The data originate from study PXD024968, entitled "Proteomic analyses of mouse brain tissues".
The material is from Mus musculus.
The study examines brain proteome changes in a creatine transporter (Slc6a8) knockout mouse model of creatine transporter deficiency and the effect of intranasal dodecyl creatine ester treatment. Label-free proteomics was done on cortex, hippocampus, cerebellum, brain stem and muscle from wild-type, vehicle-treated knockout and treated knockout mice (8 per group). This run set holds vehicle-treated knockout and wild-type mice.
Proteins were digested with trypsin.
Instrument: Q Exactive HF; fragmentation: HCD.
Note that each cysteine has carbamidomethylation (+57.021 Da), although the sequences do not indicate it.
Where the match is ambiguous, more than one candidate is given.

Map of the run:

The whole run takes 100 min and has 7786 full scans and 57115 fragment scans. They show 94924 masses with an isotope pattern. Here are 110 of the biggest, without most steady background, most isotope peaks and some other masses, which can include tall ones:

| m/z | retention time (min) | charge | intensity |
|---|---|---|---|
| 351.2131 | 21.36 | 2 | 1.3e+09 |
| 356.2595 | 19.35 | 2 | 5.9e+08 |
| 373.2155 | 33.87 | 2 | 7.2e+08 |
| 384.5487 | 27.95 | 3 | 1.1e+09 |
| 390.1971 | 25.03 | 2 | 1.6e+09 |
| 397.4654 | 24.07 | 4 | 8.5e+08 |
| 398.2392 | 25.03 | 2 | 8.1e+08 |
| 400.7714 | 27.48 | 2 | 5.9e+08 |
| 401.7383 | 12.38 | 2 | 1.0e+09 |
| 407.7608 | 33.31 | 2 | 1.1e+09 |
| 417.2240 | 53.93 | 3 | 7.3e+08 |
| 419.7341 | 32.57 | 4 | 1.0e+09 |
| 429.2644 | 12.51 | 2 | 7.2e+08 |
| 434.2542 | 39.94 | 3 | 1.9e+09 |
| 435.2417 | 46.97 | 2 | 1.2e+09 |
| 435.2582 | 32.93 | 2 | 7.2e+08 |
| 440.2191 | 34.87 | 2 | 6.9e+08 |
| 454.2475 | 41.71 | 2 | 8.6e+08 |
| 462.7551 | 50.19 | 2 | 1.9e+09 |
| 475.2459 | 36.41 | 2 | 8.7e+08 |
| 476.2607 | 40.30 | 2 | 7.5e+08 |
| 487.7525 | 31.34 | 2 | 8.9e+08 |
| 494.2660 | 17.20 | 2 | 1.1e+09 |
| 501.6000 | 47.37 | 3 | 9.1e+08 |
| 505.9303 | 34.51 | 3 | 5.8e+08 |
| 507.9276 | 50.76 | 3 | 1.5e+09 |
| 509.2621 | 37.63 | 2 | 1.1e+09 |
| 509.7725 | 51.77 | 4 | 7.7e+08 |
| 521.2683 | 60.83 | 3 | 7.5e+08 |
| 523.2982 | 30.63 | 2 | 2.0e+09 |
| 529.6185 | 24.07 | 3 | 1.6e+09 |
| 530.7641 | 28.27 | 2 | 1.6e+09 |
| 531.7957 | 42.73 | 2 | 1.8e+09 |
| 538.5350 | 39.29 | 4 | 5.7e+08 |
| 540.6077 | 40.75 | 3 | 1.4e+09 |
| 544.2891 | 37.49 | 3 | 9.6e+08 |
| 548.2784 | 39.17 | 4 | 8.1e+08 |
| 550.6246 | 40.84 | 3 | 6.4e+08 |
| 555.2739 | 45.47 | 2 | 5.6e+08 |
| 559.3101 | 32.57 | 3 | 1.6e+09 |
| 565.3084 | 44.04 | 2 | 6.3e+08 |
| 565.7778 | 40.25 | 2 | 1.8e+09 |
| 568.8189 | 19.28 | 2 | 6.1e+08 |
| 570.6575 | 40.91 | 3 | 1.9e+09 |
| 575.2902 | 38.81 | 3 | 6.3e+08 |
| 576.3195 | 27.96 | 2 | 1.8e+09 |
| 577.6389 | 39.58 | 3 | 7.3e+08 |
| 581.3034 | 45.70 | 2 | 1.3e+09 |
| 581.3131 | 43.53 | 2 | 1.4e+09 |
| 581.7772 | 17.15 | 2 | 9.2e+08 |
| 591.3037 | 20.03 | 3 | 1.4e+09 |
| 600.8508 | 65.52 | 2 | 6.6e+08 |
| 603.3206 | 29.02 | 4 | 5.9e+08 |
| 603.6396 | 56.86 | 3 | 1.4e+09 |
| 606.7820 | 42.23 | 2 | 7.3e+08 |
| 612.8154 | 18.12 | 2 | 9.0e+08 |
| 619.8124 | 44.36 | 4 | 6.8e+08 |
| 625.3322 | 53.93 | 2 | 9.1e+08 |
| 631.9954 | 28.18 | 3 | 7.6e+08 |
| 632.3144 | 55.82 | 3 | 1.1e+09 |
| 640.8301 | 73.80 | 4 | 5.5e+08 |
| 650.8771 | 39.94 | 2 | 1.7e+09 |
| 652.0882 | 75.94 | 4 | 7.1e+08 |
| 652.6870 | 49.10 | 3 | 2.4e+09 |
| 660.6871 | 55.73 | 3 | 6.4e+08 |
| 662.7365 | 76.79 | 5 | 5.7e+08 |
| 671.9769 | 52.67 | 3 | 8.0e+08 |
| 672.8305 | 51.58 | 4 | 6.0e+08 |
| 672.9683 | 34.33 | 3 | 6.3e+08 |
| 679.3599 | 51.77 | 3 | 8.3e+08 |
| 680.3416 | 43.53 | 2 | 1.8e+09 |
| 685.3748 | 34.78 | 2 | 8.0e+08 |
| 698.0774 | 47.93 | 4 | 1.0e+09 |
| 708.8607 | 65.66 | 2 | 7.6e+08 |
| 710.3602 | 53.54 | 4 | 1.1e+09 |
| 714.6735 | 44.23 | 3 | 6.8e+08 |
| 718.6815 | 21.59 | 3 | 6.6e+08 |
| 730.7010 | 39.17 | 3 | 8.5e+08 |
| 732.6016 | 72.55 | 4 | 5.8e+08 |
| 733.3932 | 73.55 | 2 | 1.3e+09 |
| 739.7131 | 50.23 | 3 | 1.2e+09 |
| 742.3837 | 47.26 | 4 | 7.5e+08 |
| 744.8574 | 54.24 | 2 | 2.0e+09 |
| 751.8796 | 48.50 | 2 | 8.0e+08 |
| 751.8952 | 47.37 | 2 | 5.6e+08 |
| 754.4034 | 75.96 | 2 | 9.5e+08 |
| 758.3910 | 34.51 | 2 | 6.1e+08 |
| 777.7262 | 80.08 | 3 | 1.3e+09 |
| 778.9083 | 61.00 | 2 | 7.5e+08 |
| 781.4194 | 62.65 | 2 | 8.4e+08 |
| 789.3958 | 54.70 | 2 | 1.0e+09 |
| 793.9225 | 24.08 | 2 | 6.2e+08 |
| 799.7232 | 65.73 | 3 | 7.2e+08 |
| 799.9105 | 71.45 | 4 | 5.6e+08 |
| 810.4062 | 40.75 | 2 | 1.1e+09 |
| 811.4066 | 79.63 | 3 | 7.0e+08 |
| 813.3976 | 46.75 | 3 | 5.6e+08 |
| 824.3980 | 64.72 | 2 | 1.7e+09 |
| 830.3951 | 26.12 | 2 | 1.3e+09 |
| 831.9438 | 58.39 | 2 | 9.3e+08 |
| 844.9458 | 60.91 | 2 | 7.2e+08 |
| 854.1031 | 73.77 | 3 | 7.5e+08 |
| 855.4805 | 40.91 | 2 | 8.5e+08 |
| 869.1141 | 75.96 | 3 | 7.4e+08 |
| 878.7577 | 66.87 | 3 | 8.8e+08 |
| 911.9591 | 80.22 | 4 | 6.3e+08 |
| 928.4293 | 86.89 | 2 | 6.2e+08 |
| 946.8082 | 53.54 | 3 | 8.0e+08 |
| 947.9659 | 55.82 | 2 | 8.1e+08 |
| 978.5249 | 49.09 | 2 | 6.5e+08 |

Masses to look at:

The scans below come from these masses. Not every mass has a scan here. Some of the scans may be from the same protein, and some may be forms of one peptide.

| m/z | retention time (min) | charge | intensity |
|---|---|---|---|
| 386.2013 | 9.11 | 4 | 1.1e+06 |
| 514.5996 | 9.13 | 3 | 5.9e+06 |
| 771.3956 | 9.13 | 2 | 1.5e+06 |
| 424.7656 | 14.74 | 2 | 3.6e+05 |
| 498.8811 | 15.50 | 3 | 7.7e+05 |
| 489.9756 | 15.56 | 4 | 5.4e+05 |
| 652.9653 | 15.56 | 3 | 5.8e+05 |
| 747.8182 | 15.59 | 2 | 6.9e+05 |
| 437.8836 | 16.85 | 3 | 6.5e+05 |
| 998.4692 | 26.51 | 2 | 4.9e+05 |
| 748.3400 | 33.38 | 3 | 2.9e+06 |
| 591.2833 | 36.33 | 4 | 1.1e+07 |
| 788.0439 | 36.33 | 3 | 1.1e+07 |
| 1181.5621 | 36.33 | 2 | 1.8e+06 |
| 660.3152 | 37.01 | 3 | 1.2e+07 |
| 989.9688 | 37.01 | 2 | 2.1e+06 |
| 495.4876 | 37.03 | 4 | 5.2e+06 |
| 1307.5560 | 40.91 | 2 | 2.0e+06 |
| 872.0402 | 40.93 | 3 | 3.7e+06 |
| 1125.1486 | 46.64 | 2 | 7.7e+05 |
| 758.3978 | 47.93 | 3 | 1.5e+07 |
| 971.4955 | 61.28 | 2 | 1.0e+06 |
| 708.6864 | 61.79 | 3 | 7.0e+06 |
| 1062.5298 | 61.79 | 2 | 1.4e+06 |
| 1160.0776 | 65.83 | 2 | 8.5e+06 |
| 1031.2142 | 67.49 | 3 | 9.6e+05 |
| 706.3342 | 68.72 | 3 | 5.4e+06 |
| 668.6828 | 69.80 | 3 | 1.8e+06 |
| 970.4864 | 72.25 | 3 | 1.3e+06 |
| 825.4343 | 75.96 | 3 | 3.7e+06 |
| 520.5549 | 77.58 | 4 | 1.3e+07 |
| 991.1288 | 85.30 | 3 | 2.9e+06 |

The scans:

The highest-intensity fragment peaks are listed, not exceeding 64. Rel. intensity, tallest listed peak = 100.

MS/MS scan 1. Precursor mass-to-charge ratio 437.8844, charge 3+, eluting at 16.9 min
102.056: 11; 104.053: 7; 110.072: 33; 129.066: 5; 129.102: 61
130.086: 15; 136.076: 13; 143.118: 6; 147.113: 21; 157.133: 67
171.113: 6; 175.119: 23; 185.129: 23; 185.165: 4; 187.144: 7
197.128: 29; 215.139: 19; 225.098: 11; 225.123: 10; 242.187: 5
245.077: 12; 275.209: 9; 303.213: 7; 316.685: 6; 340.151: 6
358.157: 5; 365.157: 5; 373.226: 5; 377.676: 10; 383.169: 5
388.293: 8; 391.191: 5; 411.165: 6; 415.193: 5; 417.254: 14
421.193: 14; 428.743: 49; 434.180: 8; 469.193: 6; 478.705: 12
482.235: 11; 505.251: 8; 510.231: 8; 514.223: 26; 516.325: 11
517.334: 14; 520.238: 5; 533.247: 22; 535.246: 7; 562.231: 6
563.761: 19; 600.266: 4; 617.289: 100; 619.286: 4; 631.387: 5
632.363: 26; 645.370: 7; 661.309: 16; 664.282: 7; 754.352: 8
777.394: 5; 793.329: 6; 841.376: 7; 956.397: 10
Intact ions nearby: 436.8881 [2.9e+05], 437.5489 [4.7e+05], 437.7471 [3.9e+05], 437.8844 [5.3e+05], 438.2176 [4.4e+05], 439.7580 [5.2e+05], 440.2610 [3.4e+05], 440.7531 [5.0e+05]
Matches: not identified

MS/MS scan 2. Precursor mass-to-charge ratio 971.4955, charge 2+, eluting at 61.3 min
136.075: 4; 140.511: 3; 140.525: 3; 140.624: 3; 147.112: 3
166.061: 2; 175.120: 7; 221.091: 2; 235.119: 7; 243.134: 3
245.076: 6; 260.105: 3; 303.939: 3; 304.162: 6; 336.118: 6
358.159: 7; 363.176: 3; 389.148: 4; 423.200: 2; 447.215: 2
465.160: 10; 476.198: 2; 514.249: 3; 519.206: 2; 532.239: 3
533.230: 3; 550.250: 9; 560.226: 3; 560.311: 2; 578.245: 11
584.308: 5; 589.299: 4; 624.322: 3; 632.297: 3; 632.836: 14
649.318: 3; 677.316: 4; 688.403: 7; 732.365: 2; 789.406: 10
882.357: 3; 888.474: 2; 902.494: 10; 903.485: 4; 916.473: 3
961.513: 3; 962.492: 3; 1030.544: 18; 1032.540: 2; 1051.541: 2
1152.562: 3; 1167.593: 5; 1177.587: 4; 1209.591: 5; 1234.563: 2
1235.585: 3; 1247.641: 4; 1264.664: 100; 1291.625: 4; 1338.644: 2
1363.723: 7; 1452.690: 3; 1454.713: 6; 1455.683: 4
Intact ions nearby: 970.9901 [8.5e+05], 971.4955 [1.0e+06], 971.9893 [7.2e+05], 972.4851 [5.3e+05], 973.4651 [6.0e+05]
Matches: not identified
A peptide near this m/z would explain some peaks: GYDELVPHQISVVAEER (2+, m/z 970.99): y1 (175.120), b2 (221.091), y2 (304.162), b3 (336.118), b4 (465.160), b5 (578.245), b6 (677.316), y7 (789.406), y8 (902.494), b10 (1152.562), y11 (1264.664)

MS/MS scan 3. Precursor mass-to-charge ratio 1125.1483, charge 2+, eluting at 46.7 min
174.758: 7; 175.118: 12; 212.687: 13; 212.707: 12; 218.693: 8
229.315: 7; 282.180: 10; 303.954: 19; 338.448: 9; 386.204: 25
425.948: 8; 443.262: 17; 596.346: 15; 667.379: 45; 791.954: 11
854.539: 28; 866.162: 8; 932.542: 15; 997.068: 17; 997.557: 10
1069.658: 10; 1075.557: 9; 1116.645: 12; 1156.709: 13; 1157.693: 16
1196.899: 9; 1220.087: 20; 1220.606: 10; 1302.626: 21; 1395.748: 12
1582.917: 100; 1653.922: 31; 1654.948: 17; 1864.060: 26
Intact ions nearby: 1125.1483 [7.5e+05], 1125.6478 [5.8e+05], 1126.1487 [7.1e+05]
Matches: {"KQEPIAPESISSKPVIVTGLR": "90%"}
From: Titin (Ttn, A2ASS6)
Peak identities: y1 (175.118), internal-PIA (282.180), b3 (386.204), b5 (596.346), b6 (667.379), y15^2 (791.954), y8 (854.539), y18^2 (932.542), y19^2 (997.068), y10 (1069.658), b10-18 (1075.557), prec-17^2 (1116.645), y11 (1156.709), b13 (1395.748), y15 (1582.917), y16 (1653.922), y18 (1864.060)

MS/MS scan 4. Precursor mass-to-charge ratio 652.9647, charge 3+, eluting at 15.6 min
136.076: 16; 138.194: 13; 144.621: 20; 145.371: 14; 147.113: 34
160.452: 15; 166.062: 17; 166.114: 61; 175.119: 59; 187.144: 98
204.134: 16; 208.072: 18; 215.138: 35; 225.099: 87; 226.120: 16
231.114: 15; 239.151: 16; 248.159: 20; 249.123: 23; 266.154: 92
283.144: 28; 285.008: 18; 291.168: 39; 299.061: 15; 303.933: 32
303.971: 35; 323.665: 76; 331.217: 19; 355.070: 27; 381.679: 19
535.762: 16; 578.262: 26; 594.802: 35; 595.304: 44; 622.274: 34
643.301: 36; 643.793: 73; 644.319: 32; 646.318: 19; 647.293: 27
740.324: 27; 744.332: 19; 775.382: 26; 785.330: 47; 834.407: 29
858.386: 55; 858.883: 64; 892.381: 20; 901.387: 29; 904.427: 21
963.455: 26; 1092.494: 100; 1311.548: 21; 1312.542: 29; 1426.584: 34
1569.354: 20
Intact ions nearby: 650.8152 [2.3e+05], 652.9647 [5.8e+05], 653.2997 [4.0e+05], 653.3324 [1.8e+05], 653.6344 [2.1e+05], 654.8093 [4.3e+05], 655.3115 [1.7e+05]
Matches: {"SHPRPAEEYEDDAERR": "99%"}
From: Titin (Ttn, A2ASS6)
Peak identities: immonium Y (136.076), y2^2 (166.114), y1 (175.119), b2 (225.099), b4-17^2 (231.114), y4^2 (266.154), y5^2 (323.665), y2 (331.217), y5 (646.318), prec-17^3 (647.293), y12^2 (740.324), y6-17 (744.332), b7 (775.382), y14-17^2 (858.386), y14-17^2 13C (858.883), b8 (904.427), b11 (1311.548), b11 13C (1312.542), b12 (1426.584)

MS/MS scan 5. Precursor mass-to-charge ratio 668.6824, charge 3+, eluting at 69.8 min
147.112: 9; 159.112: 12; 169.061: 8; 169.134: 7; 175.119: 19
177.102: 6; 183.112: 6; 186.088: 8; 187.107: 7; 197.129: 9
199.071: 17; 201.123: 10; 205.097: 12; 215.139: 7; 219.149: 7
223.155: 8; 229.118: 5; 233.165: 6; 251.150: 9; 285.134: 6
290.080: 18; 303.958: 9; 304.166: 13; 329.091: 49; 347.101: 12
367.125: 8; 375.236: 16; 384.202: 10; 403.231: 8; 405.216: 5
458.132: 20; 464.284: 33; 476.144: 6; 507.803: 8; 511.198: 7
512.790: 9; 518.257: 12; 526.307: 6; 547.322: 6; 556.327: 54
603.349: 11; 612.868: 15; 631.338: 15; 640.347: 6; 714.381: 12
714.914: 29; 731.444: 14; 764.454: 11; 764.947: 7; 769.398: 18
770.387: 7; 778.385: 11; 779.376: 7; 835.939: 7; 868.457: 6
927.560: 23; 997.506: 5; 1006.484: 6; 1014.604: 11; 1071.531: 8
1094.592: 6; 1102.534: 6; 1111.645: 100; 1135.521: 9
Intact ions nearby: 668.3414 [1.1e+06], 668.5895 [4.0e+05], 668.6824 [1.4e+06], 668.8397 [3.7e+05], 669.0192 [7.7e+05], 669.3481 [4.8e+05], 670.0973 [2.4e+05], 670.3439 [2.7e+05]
Matches: {"EGCEVGFIPSPVKLDSLR isolated at M+1": "90%"}
From: Voltage-dependent L-type calcium channel subunit beta-1 (Cacnb1, Q8R3Z5)
Peak identities: b2-18 (169.061), internal-PV-28 (169.134), y1 (175.119), internal-GF-28 (177.102), internal-SL-18 (183.112), internal-PV (197.129), internal-SL (201.123), internal-GF (205.097), internal-EV (229.118), internal-CE (290.080), internal-VGF (304.166), b3-18 (329.091), b3 (347.101), y3 (375.236), b4-18 (458.132), y8^2 (464.284), b4 (476.144), y9^2 (507.803), y10-18^2 (547.322), y10^2 (556.327), y5 (603.349), y11^2 (612.868), y13^2 (714.914), y6 (731.444), y14^2 (764.454), y8 (927.560), y9 (1014.604), y10 (1111.645)

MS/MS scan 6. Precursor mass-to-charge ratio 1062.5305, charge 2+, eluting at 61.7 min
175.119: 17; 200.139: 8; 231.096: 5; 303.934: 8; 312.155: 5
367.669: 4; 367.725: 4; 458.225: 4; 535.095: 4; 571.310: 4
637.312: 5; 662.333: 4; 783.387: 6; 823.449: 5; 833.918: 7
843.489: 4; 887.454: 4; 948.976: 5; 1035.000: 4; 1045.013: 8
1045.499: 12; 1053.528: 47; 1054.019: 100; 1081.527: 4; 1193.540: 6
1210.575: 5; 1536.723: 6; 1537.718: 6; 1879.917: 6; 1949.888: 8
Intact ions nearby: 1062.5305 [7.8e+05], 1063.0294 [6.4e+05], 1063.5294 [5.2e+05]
Matches: {"QVTEITEIEEEYEISRR": "99%"}
From: Titin (Ttn, A2ASS6)
Peak identities: y1 (175.119), a2 (200.139), internal-TE (231.096), b3-17 (312.155), b4 (458.225), b5 (571.310), y10^2 (662.333), b7-18 (783.387), y6 (823.449), y13^2 (833.918), y15^2 (948.976), prec-18^2 (1053.528), prec-17^2 (1054.019), y8 (1081.527), y9-17 (1193.540), y9 (1210.575), y12-17 (1536.723), y12-17 13C (1537.718), y15-17 (1879.917)

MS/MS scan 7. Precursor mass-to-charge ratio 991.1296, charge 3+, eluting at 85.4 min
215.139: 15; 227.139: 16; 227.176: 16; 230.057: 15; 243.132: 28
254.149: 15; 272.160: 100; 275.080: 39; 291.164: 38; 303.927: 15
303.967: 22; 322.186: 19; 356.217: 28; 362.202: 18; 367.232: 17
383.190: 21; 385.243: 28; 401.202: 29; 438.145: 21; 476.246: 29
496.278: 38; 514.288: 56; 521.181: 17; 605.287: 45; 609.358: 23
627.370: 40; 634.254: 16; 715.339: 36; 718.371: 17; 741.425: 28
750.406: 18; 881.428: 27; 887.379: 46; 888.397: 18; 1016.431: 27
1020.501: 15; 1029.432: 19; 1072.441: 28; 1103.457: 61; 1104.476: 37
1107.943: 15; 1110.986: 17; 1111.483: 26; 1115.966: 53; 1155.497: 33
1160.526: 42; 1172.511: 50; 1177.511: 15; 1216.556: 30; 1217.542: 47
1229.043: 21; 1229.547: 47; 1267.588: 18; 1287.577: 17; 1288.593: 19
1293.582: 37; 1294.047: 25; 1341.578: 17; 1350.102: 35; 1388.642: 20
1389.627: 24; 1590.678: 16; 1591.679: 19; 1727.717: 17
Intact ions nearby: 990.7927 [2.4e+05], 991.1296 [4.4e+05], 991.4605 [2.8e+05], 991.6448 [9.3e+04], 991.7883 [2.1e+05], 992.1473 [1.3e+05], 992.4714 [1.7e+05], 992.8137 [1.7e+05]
Matches: no peptide assigned

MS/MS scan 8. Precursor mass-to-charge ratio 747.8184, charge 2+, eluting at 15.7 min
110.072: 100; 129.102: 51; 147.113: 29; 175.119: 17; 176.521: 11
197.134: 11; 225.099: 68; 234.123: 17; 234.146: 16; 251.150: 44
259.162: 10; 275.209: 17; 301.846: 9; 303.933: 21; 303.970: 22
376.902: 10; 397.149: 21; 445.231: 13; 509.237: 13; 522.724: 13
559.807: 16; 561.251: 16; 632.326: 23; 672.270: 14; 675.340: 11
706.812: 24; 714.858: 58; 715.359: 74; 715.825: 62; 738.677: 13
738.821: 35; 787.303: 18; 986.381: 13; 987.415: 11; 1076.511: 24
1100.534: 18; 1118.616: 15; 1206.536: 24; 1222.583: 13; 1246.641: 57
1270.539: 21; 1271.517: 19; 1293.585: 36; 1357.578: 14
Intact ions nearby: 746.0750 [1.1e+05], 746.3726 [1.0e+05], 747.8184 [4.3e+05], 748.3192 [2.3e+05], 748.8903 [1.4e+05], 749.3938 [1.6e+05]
Matches: {"HSGDFGADAQGAM(ox)SK": "99%"}
From: Myoglobin (Mb, P04247)
Peak identities: immonium H (110.072), y1-18 (129.102), y1 (147.113), b2 (225.099), y2 (234.146), b4 (397.149), y5 (509.237), b7 (672.270), prec-64^2 (715.825), prec-18^2 (738.821), b8 (787.303), b10 (986.381), y13-64 (1206.536), y13 (1270.539), y14 (1357.578)

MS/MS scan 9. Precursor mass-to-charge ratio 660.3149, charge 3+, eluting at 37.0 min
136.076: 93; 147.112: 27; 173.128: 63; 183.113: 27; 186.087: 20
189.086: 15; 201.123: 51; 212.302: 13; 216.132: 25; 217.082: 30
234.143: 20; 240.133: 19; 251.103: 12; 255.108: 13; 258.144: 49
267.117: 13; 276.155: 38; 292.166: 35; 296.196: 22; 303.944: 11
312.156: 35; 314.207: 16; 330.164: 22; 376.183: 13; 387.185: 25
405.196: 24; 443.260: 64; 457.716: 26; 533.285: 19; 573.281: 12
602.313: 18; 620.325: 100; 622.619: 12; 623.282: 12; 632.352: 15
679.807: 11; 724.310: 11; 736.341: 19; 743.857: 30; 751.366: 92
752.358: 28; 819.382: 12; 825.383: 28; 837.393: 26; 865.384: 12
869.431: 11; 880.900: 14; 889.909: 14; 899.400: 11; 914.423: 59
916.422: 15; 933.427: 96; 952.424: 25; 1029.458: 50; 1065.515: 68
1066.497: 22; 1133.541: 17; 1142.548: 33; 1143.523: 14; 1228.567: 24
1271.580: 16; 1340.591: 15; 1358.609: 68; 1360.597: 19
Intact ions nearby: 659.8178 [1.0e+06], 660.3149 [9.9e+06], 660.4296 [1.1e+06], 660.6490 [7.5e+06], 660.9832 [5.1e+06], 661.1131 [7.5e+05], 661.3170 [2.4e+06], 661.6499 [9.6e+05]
Matches: {"LSEYKSELDYMSKEEK": "99%"}
From: Titin (Ttn, A2ASS6)
Peak identities: immonium Y (136.076), y1 (147.112), a2 (173.128), b2-18 (183.113), internal-SE-28 (189.086), b2 (201.123), internal-KS (216.132), internal-SE (217.082), y2-18 (258.144), y2 (276.155), internal-YK (292.166), b3-18 (312.156), b3 (330.164), y6^2 (376.183), y3-18 (387.185), y3 (405.196), y7^2 (457.716), y4 (533.285), y5-18 (602.313), y5 (620.325), y15^3 (622.619), y11^2 (679.807), y12^2 (743.857), y6 (751.366), b7-18 (819.382), y13^2 (825.383), b7 (837.393), y14-18^2 (880.900), y14^2 (889.909), y7 (914.423), y15^2 (933.427), y8 (1029.458), b9 (1065.515), y9 (1142.548), b10 (1228.567), y10 (1271.580), y11-18 (1340.591), y11 (1358.609)

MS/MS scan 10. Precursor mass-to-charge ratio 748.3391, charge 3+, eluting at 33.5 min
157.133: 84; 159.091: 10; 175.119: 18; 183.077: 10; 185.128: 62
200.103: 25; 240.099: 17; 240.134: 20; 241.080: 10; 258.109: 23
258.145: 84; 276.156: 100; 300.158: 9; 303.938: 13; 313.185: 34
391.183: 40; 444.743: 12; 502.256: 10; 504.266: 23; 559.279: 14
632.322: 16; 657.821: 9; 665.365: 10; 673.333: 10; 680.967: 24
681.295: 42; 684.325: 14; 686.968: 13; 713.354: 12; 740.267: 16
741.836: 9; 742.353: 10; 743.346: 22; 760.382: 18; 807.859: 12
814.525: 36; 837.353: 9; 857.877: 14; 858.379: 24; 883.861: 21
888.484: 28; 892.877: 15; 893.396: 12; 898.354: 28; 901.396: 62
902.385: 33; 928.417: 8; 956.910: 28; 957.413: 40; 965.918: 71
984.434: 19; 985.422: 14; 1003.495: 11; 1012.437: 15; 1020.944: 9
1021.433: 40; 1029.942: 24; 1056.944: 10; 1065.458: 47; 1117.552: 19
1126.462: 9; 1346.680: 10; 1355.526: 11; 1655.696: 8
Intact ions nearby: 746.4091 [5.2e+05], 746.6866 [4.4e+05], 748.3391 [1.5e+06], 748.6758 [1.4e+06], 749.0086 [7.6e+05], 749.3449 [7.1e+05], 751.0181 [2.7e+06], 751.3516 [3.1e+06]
Matches: unidentified

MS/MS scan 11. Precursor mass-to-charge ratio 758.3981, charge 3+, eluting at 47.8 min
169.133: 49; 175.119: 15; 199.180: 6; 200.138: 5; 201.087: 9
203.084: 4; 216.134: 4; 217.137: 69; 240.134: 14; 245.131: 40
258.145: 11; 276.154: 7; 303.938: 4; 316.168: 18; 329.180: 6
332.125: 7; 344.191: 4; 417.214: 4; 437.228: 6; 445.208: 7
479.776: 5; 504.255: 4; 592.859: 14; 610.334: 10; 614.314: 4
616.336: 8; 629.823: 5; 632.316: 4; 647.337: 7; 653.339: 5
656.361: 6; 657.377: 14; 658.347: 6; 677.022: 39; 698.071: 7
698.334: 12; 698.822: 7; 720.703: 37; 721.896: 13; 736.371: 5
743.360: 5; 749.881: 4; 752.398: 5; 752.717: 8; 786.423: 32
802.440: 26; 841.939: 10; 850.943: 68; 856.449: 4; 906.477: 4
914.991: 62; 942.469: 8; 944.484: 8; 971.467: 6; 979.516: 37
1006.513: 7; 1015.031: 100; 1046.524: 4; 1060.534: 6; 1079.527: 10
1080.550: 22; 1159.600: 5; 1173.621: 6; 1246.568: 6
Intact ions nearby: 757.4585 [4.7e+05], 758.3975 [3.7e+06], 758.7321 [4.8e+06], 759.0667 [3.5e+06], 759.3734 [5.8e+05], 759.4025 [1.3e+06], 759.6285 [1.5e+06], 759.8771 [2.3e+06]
Matches: {"IMAEKEEEELLRPVTTTQR": "99%"}
From: Titin (Ttn, A2ASS6)
Peak identities: y1 (175.119), internal-AE (201.087), internal-MA (203.084), a2 (217.137), internal-EK-18 (240.134), b2 (245.131), internal-EK (258.145), b3 (316.168), internal-AEK (329.180), internal-MAE (332.125), y6-18^2 (344.191), a4 (417.214), b4 (445.208), y8^2 (479.776), y10^2 (592.859), y16^3 (653.339), y11^2 (657.377), y17^3 (677.022), y18^3 (720.703), y12^2 (721.896), b12^2 (736.371), prec-18^3 (752.398), prec-17^3 (752.717), y13^2 (786.423), y7 (802.440), y14-18^2 (841.939), y14^2 (850.943), y15-17^2 (906.477), y15^2 (914.991), y16^2 (979.516), y17-17^2 (1006.513), y17^2 (1015.031), y18^2 (1080.550)

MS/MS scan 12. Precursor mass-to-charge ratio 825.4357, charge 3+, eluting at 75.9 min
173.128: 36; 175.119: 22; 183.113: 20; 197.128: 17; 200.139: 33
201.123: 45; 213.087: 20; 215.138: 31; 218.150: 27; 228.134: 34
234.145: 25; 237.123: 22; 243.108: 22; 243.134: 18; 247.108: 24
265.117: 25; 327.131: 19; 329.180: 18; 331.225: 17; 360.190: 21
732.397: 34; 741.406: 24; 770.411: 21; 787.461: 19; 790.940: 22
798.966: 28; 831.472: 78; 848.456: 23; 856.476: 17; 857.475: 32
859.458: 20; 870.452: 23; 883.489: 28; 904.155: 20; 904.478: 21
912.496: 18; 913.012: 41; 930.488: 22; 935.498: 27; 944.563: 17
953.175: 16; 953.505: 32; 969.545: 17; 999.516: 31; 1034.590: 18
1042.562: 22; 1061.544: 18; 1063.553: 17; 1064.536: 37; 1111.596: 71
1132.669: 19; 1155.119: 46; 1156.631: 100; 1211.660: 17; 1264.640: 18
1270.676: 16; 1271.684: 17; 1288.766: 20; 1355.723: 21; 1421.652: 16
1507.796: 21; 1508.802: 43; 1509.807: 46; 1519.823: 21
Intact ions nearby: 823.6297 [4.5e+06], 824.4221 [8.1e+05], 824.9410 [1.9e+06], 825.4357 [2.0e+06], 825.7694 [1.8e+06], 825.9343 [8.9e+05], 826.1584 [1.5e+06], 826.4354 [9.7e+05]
Matches: {"FDQCVLDKLGWVRPDLGQLSK": "90%"}
From: NADH dehydrogenase [ubiquinone] 1 alpha subcomplex subunit 8 (Ndufa8, Q9DCJ5)
Peak identities: y2 (234.145), y14^2 (798.966), y15^2 (856.476), y8 (857.475), y16^2 (913.012), y18^2 (1042.562), b18^2 (1064.536), y20-18^2 (1155.119), y12 (1355.723)

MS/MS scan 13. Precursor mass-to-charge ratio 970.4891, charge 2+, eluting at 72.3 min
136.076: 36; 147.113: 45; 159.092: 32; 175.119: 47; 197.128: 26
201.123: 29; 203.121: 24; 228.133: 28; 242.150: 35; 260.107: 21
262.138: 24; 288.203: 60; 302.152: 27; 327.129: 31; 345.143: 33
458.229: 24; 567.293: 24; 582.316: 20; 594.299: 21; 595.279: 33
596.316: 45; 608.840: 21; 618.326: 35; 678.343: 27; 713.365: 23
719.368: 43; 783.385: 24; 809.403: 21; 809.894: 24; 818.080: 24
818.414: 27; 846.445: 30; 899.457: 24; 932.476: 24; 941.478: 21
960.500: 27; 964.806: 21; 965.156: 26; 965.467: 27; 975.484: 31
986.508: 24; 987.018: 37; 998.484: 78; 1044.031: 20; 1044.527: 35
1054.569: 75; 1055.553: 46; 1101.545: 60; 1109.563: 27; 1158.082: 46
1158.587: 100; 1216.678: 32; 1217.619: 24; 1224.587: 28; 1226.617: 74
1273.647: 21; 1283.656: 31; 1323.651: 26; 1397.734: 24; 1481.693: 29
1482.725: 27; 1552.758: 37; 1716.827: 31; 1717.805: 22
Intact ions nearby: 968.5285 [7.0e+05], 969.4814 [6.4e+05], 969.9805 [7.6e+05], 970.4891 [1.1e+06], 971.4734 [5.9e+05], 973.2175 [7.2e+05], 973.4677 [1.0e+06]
Matches: no peptide assigned

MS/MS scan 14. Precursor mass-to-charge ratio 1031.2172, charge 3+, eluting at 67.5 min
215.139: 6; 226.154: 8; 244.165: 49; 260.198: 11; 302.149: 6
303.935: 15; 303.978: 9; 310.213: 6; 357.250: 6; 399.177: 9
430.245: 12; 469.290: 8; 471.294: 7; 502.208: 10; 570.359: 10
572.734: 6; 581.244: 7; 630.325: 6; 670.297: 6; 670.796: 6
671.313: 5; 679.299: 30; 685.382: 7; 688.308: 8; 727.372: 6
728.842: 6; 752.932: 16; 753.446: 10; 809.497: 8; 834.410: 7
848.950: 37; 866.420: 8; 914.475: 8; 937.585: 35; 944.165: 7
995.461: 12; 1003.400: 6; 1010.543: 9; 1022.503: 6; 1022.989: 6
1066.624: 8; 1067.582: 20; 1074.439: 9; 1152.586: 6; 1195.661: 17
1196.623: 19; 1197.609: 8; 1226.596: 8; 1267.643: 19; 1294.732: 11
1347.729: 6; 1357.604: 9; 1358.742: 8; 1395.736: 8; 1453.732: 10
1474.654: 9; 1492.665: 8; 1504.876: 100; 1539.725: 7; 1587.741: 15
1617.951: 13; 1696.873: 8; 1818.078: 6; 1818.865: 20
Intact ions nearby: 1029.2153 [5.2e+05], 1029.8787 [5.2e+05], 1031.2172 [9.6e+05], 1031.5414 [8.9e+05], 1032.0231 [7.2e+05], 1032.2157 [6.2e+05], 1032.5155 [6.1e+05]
Matches: {"NFHGQCSATASLTVLPLVEEPPREVVLK": "90%"}
From: Titin (Ttn, A2ASS6)
Peak identities: internal-LT (215.139), y2 (260.198), internal-VLP (310.213), b3 (399.177), y8^2 (469.290), b9^2 (502.208), y5-17 (570.359), b11-17^2 (572.734), b11^2 (581.244), b13-18^2 (679.299), b13^2 (688.308), b14-18^2 (728.842), y13^2 (752.932), y14^2 (809.497), b16-17^2 (834.410), y8 (937.585), b9 (1003.400), y9 (1066.624), b10 (1074.439), y10 (1195.661), y11 (1294.732), b13-18 (1357.604), b14 (1474.654), y13 (1504.876), b15 (1587.741), y14 (1617.951), y16 (1818.078)

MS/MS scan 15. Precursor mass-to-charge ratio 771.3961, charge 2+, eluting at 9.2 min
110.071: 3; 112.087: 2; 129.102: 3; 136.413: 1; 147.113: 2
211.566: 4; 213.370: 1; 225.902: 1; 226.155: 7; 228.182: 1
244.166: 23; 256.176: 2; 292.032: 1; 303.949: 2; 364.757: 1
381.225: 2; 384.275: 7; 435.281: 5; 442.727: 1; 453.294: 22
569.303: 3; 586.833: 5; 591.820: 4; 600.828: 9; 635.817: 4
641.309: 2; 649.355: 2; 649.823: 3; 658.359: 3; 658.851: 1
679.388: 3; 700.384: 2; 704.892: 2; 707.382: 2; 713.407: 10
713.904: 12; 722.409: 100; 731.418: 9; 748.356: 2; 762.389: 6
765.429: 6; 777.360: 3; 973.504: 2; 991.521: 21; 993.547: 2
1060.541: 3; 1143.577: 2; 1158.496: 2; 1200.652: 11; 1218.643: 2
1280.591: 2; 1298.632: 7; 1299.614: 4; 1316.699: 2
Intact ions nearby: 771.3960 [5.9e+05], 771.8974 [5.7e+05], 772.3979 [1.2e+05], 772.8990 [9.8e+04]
Matches: {"RVKS(ph)PEPVTSHPK": "99%"}
From: Titin (Ttn, A2ASS6)
Peak identities: immonium H (110.071), immonium R-17 (112.087), y1-18 (129.102), y1 (147.113), y2-18 (226.155), a2 (228.182), y2 (244.166), b2 (256.176), y3 (381.225), b3 (384.275), b4-98 (453.294), y5 (569.303), b11-98^2 (600.828), b11-17^2 (641.309), b12-98^2 (649.355), b11^2 (649.823), b6-98 (679.388), prec-98^2 (722.409), prec-18^2 (762.389), y7 (765.429), b6 (777.360), b8 (973.504), y9 (991.521), y10-98 (1060.541), b10-18 (1143.577), b11-98 (1200.652), b11-18 (1280.591), b11 (1298.632)

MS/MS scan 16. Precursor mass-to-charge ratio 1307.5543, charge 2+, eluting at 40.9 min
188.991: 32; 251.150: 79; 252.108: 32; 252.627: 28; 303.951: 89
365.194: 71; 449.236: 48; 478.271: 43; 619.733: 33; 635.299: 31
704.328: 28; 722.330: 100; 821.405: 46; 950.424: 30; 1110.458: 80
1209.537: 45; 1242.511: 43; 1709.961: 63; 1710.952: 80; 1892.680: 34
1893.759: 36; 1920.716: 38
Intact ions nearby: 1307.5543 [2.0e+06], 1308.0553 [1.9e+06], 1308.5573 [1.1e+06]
Matches: {"IHNLSESDCGEYVCEVSGEGGTSK": "90%"}
From: Titin (Ttn, A2ASS6)
Peak identities: b2 (251.150), internal-HN (252.108), b3 (365.194), y5 (449.236), b4 (478.271), y7 (635.299), y8-18 (704.328), y8 (722.330), y9 (821.405), y10 (950.424), y11 (1110.458), y12 (1209.537), b11 (1242.511)

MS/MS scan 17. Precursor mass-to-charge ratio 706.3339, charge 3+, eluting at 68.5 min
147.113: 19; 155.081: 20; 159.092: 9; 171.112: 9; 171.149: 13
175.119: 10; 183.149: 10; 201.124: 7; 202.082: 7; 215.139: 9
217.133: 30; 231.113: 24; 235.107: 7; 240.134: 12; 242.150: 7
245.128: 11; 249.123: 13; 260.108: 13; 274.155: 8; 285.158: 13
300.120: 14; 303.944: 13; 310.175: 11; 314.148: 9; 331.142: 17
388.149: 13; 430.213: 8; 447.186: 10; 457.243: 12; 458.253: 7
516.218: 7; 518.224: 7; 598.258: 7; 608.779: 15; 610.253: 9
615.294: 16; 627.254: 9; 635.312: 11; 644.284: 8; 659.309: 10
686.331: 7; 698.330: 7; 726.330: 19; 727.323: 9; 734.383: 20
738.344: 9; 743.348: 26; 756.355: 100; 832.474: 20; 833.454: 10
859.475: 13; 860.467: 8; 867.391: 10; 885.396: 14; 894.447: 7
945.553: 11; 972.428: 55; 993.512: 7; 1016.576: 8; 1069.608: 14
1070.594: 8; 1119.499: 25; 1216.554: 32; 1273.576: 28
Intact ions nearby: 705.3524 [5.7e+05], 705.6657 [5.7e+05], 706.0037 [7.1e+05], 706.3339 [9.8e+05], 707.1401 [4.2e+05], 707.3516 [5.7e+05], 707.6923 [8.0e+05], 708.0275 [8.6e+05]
Matches: no reliable match
A peptide near this m/z would explain some peaks: VCAVNAAGVGPFSEPSDFYK (3+, m/z 705.67): y1 (147.113), b2 (260.108), y2 (310.175), b3 (331.142), b4 (430.213), y3 (457.243), b6 (615.294), b7 (686.331), b8 (743.348), y6 (756.355), y7 (885.396), y8 (972.428), y9 (1119.499), y10 (1216.554), y11 (1273.576)

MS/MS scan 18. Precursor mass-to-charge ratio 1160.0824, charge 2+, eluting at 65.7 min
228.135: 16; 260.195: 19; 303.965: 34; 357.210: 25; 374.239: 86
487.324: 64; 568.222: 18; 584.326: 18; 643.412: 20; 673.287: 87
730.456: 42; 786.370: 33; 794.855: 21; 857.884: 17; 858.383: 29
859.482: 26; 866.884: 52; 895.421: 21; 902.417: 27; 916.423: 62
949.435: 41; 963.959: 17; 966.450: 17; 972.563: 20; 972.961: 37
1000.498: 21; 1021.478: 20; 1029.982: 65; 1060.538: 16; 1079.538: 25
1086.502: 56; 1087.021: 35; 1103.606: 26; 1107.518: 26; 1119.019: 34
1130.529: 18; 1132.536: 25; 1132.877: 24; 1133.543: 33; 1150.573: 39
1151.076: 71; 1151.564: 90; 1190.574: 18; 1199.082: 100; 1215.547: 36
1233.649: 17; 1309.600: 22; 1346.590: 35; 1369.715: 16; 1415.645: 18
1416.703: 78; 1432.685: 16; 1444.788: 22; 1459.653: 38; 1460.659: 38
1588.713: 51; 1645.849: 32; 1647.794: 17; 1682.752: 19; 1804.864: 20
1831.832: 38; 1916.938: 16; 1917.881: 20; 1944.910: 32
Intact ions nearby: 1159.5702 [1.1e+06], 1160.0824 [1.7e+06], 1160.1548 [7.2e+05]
Matches: no confident match
A peptide near this m/z would explain some peaks: TREGNDLYHEMIESGVINLK (2+, m/z 1159.58): y2 (260.195), y3 (374.239), y4 (487.324), y6 (643.412), b6 (673.287), b7 (786.370), b8 (949.435), b9 (1086.502), y10 (1103.606), b10 (1215.547), y12 (1369.715), b13 (1588.713), b16 (1831.832), b17 (1944.910)

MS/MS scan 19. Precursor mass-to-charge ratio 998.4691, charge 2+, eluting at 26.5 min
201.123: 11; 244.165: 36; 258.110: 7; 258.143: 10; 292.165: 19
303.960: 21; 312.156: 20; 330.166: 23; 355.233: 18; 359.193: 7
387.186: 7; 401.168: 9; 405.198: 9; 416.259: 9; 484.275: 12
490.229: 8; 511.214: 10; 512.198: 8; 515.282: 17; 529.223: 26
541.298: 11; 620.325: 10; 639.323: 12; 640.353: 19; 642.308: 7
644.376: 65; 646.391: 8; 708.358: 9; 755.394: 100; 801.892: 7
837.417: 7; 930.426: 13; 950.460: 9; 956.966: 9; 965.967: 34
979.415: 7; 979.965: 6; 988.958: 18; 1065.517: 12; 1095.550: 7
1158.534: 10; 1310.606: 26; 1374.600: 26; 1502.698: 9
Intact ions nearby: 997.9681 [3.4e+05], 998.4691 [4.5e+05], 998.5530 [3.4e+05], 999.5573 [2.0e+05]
Matches: {"LSEYKSELDYM(ox)SKEEK isolated at M+1": "99%"}
From: Titin (Ttn, A2ASS6)
Peak identities: b2 (201.123), y2-18 (258.143), b3-18 (312.156), b3 (330.166), y3-18 (387.186), y3 (405.198), y4-18 (515.282), y5 (620.325), b6 (708.358), y7 (930.426), prec-64^2 (965.967), prec-18^2 (988.958), b9 (1065.517), y9 (1158.534), y11-64 (1310.606), y11 (1374.600), y12 (1502.698)

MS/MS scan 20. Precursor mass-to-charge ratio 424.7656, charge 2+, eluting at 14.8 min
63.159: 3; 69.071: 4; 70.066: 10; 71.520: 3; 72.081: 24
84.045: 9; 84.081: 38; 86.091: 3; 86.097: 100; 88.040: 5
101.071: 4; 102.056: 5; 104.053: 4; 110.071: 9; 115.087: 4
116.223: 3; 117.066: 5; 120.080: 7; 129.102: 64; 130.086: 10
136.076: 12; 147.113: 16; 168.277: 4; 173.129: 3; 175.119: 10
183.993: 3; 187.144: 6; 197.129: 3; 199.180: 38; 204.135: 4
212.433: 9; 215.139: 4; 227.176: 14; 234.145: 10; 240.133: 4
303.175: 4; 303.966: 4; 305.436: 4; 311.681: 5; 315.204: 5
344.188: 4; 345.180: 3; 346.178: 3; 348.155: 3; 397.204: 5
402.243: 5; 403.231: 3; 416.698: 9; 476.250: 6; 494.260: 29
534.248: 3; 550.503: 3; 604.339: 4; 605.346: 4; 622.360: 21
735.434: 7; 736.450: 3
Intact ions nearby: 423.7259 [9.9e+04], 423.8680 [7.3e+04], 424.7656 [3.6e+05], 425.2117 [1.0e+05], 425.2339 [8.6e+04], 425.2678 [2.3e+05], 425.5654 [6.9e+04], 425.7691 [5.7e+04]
Matches: {"IIKPYSK": "99%"}
From: N-lysine methyltransferase SMYD2 (Smyd2, Q8R5A0)
Peak identities: immonium P (70.066), immonium K-17 (84.081), immonium L/I (86.097), y1-18 (129.102), y1-17 (130.086), immonium Y (136.076), y1 (147.113), a2 (199.180), b2 (227.176), y2 (234.145), y5^2 (311.681), internal-PYS (348.155), y3 (397.204), y4-18 (476.250), y4 (494.260), y5-18 (604.339), y5 (622.360), y6 (735.434)

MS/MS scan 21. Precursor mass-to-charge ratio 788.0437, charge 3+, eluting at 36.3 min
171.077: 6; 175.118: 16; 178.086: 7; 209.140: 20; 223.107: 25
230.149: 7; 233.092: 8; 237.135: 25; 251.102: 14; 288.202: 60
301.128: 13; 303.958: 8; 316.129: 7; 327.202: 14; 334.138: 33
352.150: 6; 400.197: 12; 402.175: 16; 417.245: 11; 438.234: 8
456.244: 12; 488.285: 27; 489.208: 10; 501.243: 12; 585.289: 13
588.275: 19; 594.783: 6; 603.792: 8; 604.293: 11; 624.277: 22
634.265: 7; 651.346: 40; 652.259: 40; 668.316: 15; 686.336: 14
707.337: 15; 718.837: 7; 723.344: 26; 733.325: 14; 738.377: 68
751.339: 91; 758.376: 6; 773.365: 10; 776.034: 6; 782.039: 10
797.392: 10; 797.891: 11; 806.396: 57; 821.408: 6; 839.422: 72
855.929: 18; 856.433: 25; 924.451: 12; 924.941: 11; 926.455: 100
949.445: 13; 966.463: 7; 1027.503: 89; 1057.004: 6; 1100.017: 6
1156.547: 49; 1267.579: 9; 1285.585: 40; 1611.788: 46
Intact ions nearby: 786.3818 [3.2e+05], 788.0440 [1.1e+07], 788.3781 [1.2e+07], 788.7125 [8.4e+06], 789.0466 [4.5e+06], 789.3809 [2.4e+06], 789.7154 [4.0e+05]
Matches: {"YSTYHVPTKEETSTSYAELR": "99%"}
From: Titin (Ttn, A2ASS6)
Peak identities: y1 (175.118), internal-HV-28 (209.140), a2 (223.107), internal-TK (230.149), b2-18 (233.092), internal-HV (237.135), b2 (251.102), y2 (288.202), internal-YH (301.128), internal-PTK (327.202), b3-18 (334.138), b3 (352.150), internal-YHV (400.197), internal-TYH (402.175), y3 (417.245), internal-PTKE (456.244), y4 (488.285), internal-STYH (489.208), internal-TYHV (501.243), internal-PTKEE (585.289), b10-18^2 (594.783), b10^2 (603.792), b10^2 13C (604.293), b5-18 (634.265), y5 (651.346), b11^2 (668.316), internal-PTKEET (686.336), y12^2 (707.337), b12^2 (718.837), a6 (723.344), b6-18 (733.325), y6 (738.377), b6 (751.339), prec-18^3 (782.039), y14-18^2 (797.392), y14-17^2 (797.891), y14^2 (806.396), y7-18 (821.408), y7 (839.422), y15^2 (855.929), y15^2 13C (856.433), y16^2 (924.451), y8 (926.455), b8 (949.445), y9 (1027.503), y19^2 (1100.017), y10 (1156.547), y11-18 (1267.579), y11 (1285.585), y14 (1611.788)

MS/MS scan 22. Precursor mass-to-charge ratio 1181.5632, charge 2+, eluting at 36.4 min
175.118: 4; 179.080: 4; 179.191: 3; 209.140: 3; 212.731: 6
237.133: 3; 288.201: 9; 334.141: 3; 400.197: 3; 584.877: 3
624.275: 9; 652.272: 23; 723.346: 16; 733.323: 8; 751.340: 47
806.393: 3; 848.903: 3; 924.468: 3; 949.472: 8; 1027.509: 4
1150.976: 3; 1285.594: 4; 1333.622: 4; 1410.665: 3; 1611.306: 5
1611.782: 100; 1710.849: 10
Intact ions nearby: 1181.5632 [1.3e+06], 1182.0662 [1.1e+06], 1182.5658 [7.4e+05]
The same neutral mass as scan 21, at another charge and at about the same time. Recurring here: that scan's b6, y1, y2, y9, y11, y14, y14^2 and y16^2.
Matches: {"YSTYHVPTKEETSTSYAELR": "90%"}
From: Titin (Ttn, A2ASS6)
Peak identities: y1 (175.118), internal-HV-28 (209.140), internal-HV (237.133), y2 (288.201), b3-18 (334.141), internal-YHV (400.197), a5 (624.275), b5 (652.272), a6 (723.346), b6-18 (733.323), b6 (751.340), y14^2 (806.393), y16^2 (924.468), y9 (1027.509), y11 (1285.594), y14 (1611.782), y15 (1710.849)

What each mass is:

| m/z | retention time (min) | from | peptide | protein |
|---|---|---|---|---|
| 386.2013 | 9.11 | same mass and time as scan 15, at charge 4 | RVKS(ph)PEPVTSHPK | Ttn |
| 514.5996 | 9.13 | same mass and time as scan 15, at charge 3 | RVKS(ph)PEPVTSHPK | Ttn |
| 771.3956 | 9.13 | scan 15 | RVKS(ph)PEPVTSHPK | Ttn |
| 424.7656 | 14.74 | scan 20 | IIKPYSK | Smyd2 |
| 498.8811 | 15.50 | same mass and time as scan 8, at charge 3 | HSGDFGADAQGAM(ox)SK | Mb |
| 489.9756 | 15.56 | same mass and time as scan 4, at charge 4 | SHPRPAEEYEDDAERR | Ttn |
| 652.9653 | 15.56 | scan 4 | SHPRPAEEYEDDAERR | Ttn |
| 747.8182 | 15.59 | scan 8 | HSGDFGADAQGAM(ox)SK | Mb |
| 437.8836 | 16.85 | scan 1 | unassigned | - |
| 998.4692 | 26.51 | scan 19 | LSEYKSELDYM(ox)SKEEK isolated at M+1 | Ttn |
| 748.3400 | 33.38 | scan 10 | unassigned | - |
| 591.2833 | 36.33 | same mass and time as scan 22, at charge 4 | YSTYHVPTKEETSTSYAELR | Ttn |
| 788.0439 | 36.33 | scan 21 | YSTYHVPTKEETSTSYAELR | Ttn |
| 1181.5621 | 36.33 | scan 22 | YSTYHVPTKEETSTSYAELR | Ttn |
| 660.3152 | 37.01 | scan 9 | LSEYKSELDYMSKEEK | Ttn |
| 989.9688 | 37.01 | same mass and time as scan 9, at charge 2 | LSEYKSELDYMSKEEK | Ttn |
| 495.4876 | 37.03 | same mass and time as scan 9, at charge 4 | LSEYKSELDYMSKEEK | Ttn |
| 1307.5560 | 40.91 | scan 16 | IHNLSESDCGEYVCEVSGEGGTSK | Ttn |
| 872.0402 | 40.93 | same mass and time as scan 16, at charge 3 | IHNLSESDCGEYVCEVSGEGGTSK | Ttn |
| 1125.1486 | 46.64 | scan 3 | KQEPIAPESISSKPVIVTGLR | Ttn |
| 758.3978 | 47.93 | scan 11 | IMAEKEEEELLRPVTTTQR | Ttn |
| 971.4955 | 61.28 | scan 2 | unassigned | - |
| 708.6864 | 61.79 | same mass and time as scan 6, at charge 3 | QVTEITEIEEEYEISRR | Ttn |
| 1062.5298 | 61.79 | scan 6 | QVTEITEIEEEYEISRR | Ttn |
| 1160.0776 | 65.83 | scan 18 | unassigned | - |
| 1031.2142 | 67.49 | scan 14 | NFHGQCSATASLTVLPLVEEPPREVVLK | Ttn |
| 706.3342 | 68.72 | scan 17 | unassigned | - |
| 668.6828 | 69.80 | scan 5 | EGCEVGFIPSPVKLDSLR isolated at M+1 | Cacnb1 |
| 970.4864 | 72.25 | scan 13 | unassigned | - |
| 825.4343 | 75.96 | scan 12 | FDQCVLDKLGWVRPDLGQLSK | Ndufa8 |
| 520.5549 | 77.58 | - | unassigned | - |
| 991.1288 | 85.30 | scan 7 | unassigned | - |

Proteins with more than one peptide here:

- Scans 3, 4, 6, 9, 11, 14, 15, 16, 19, 21 and 22: 9 peptides of Titin (Ttn, A2ASS6). These scans cover residues 33949-33968, 33985-34019, 34029-34045, 34081-34096, 34473-34485, 34567-34590, 34628-34648 and 34999-35026 of its 35213 residues.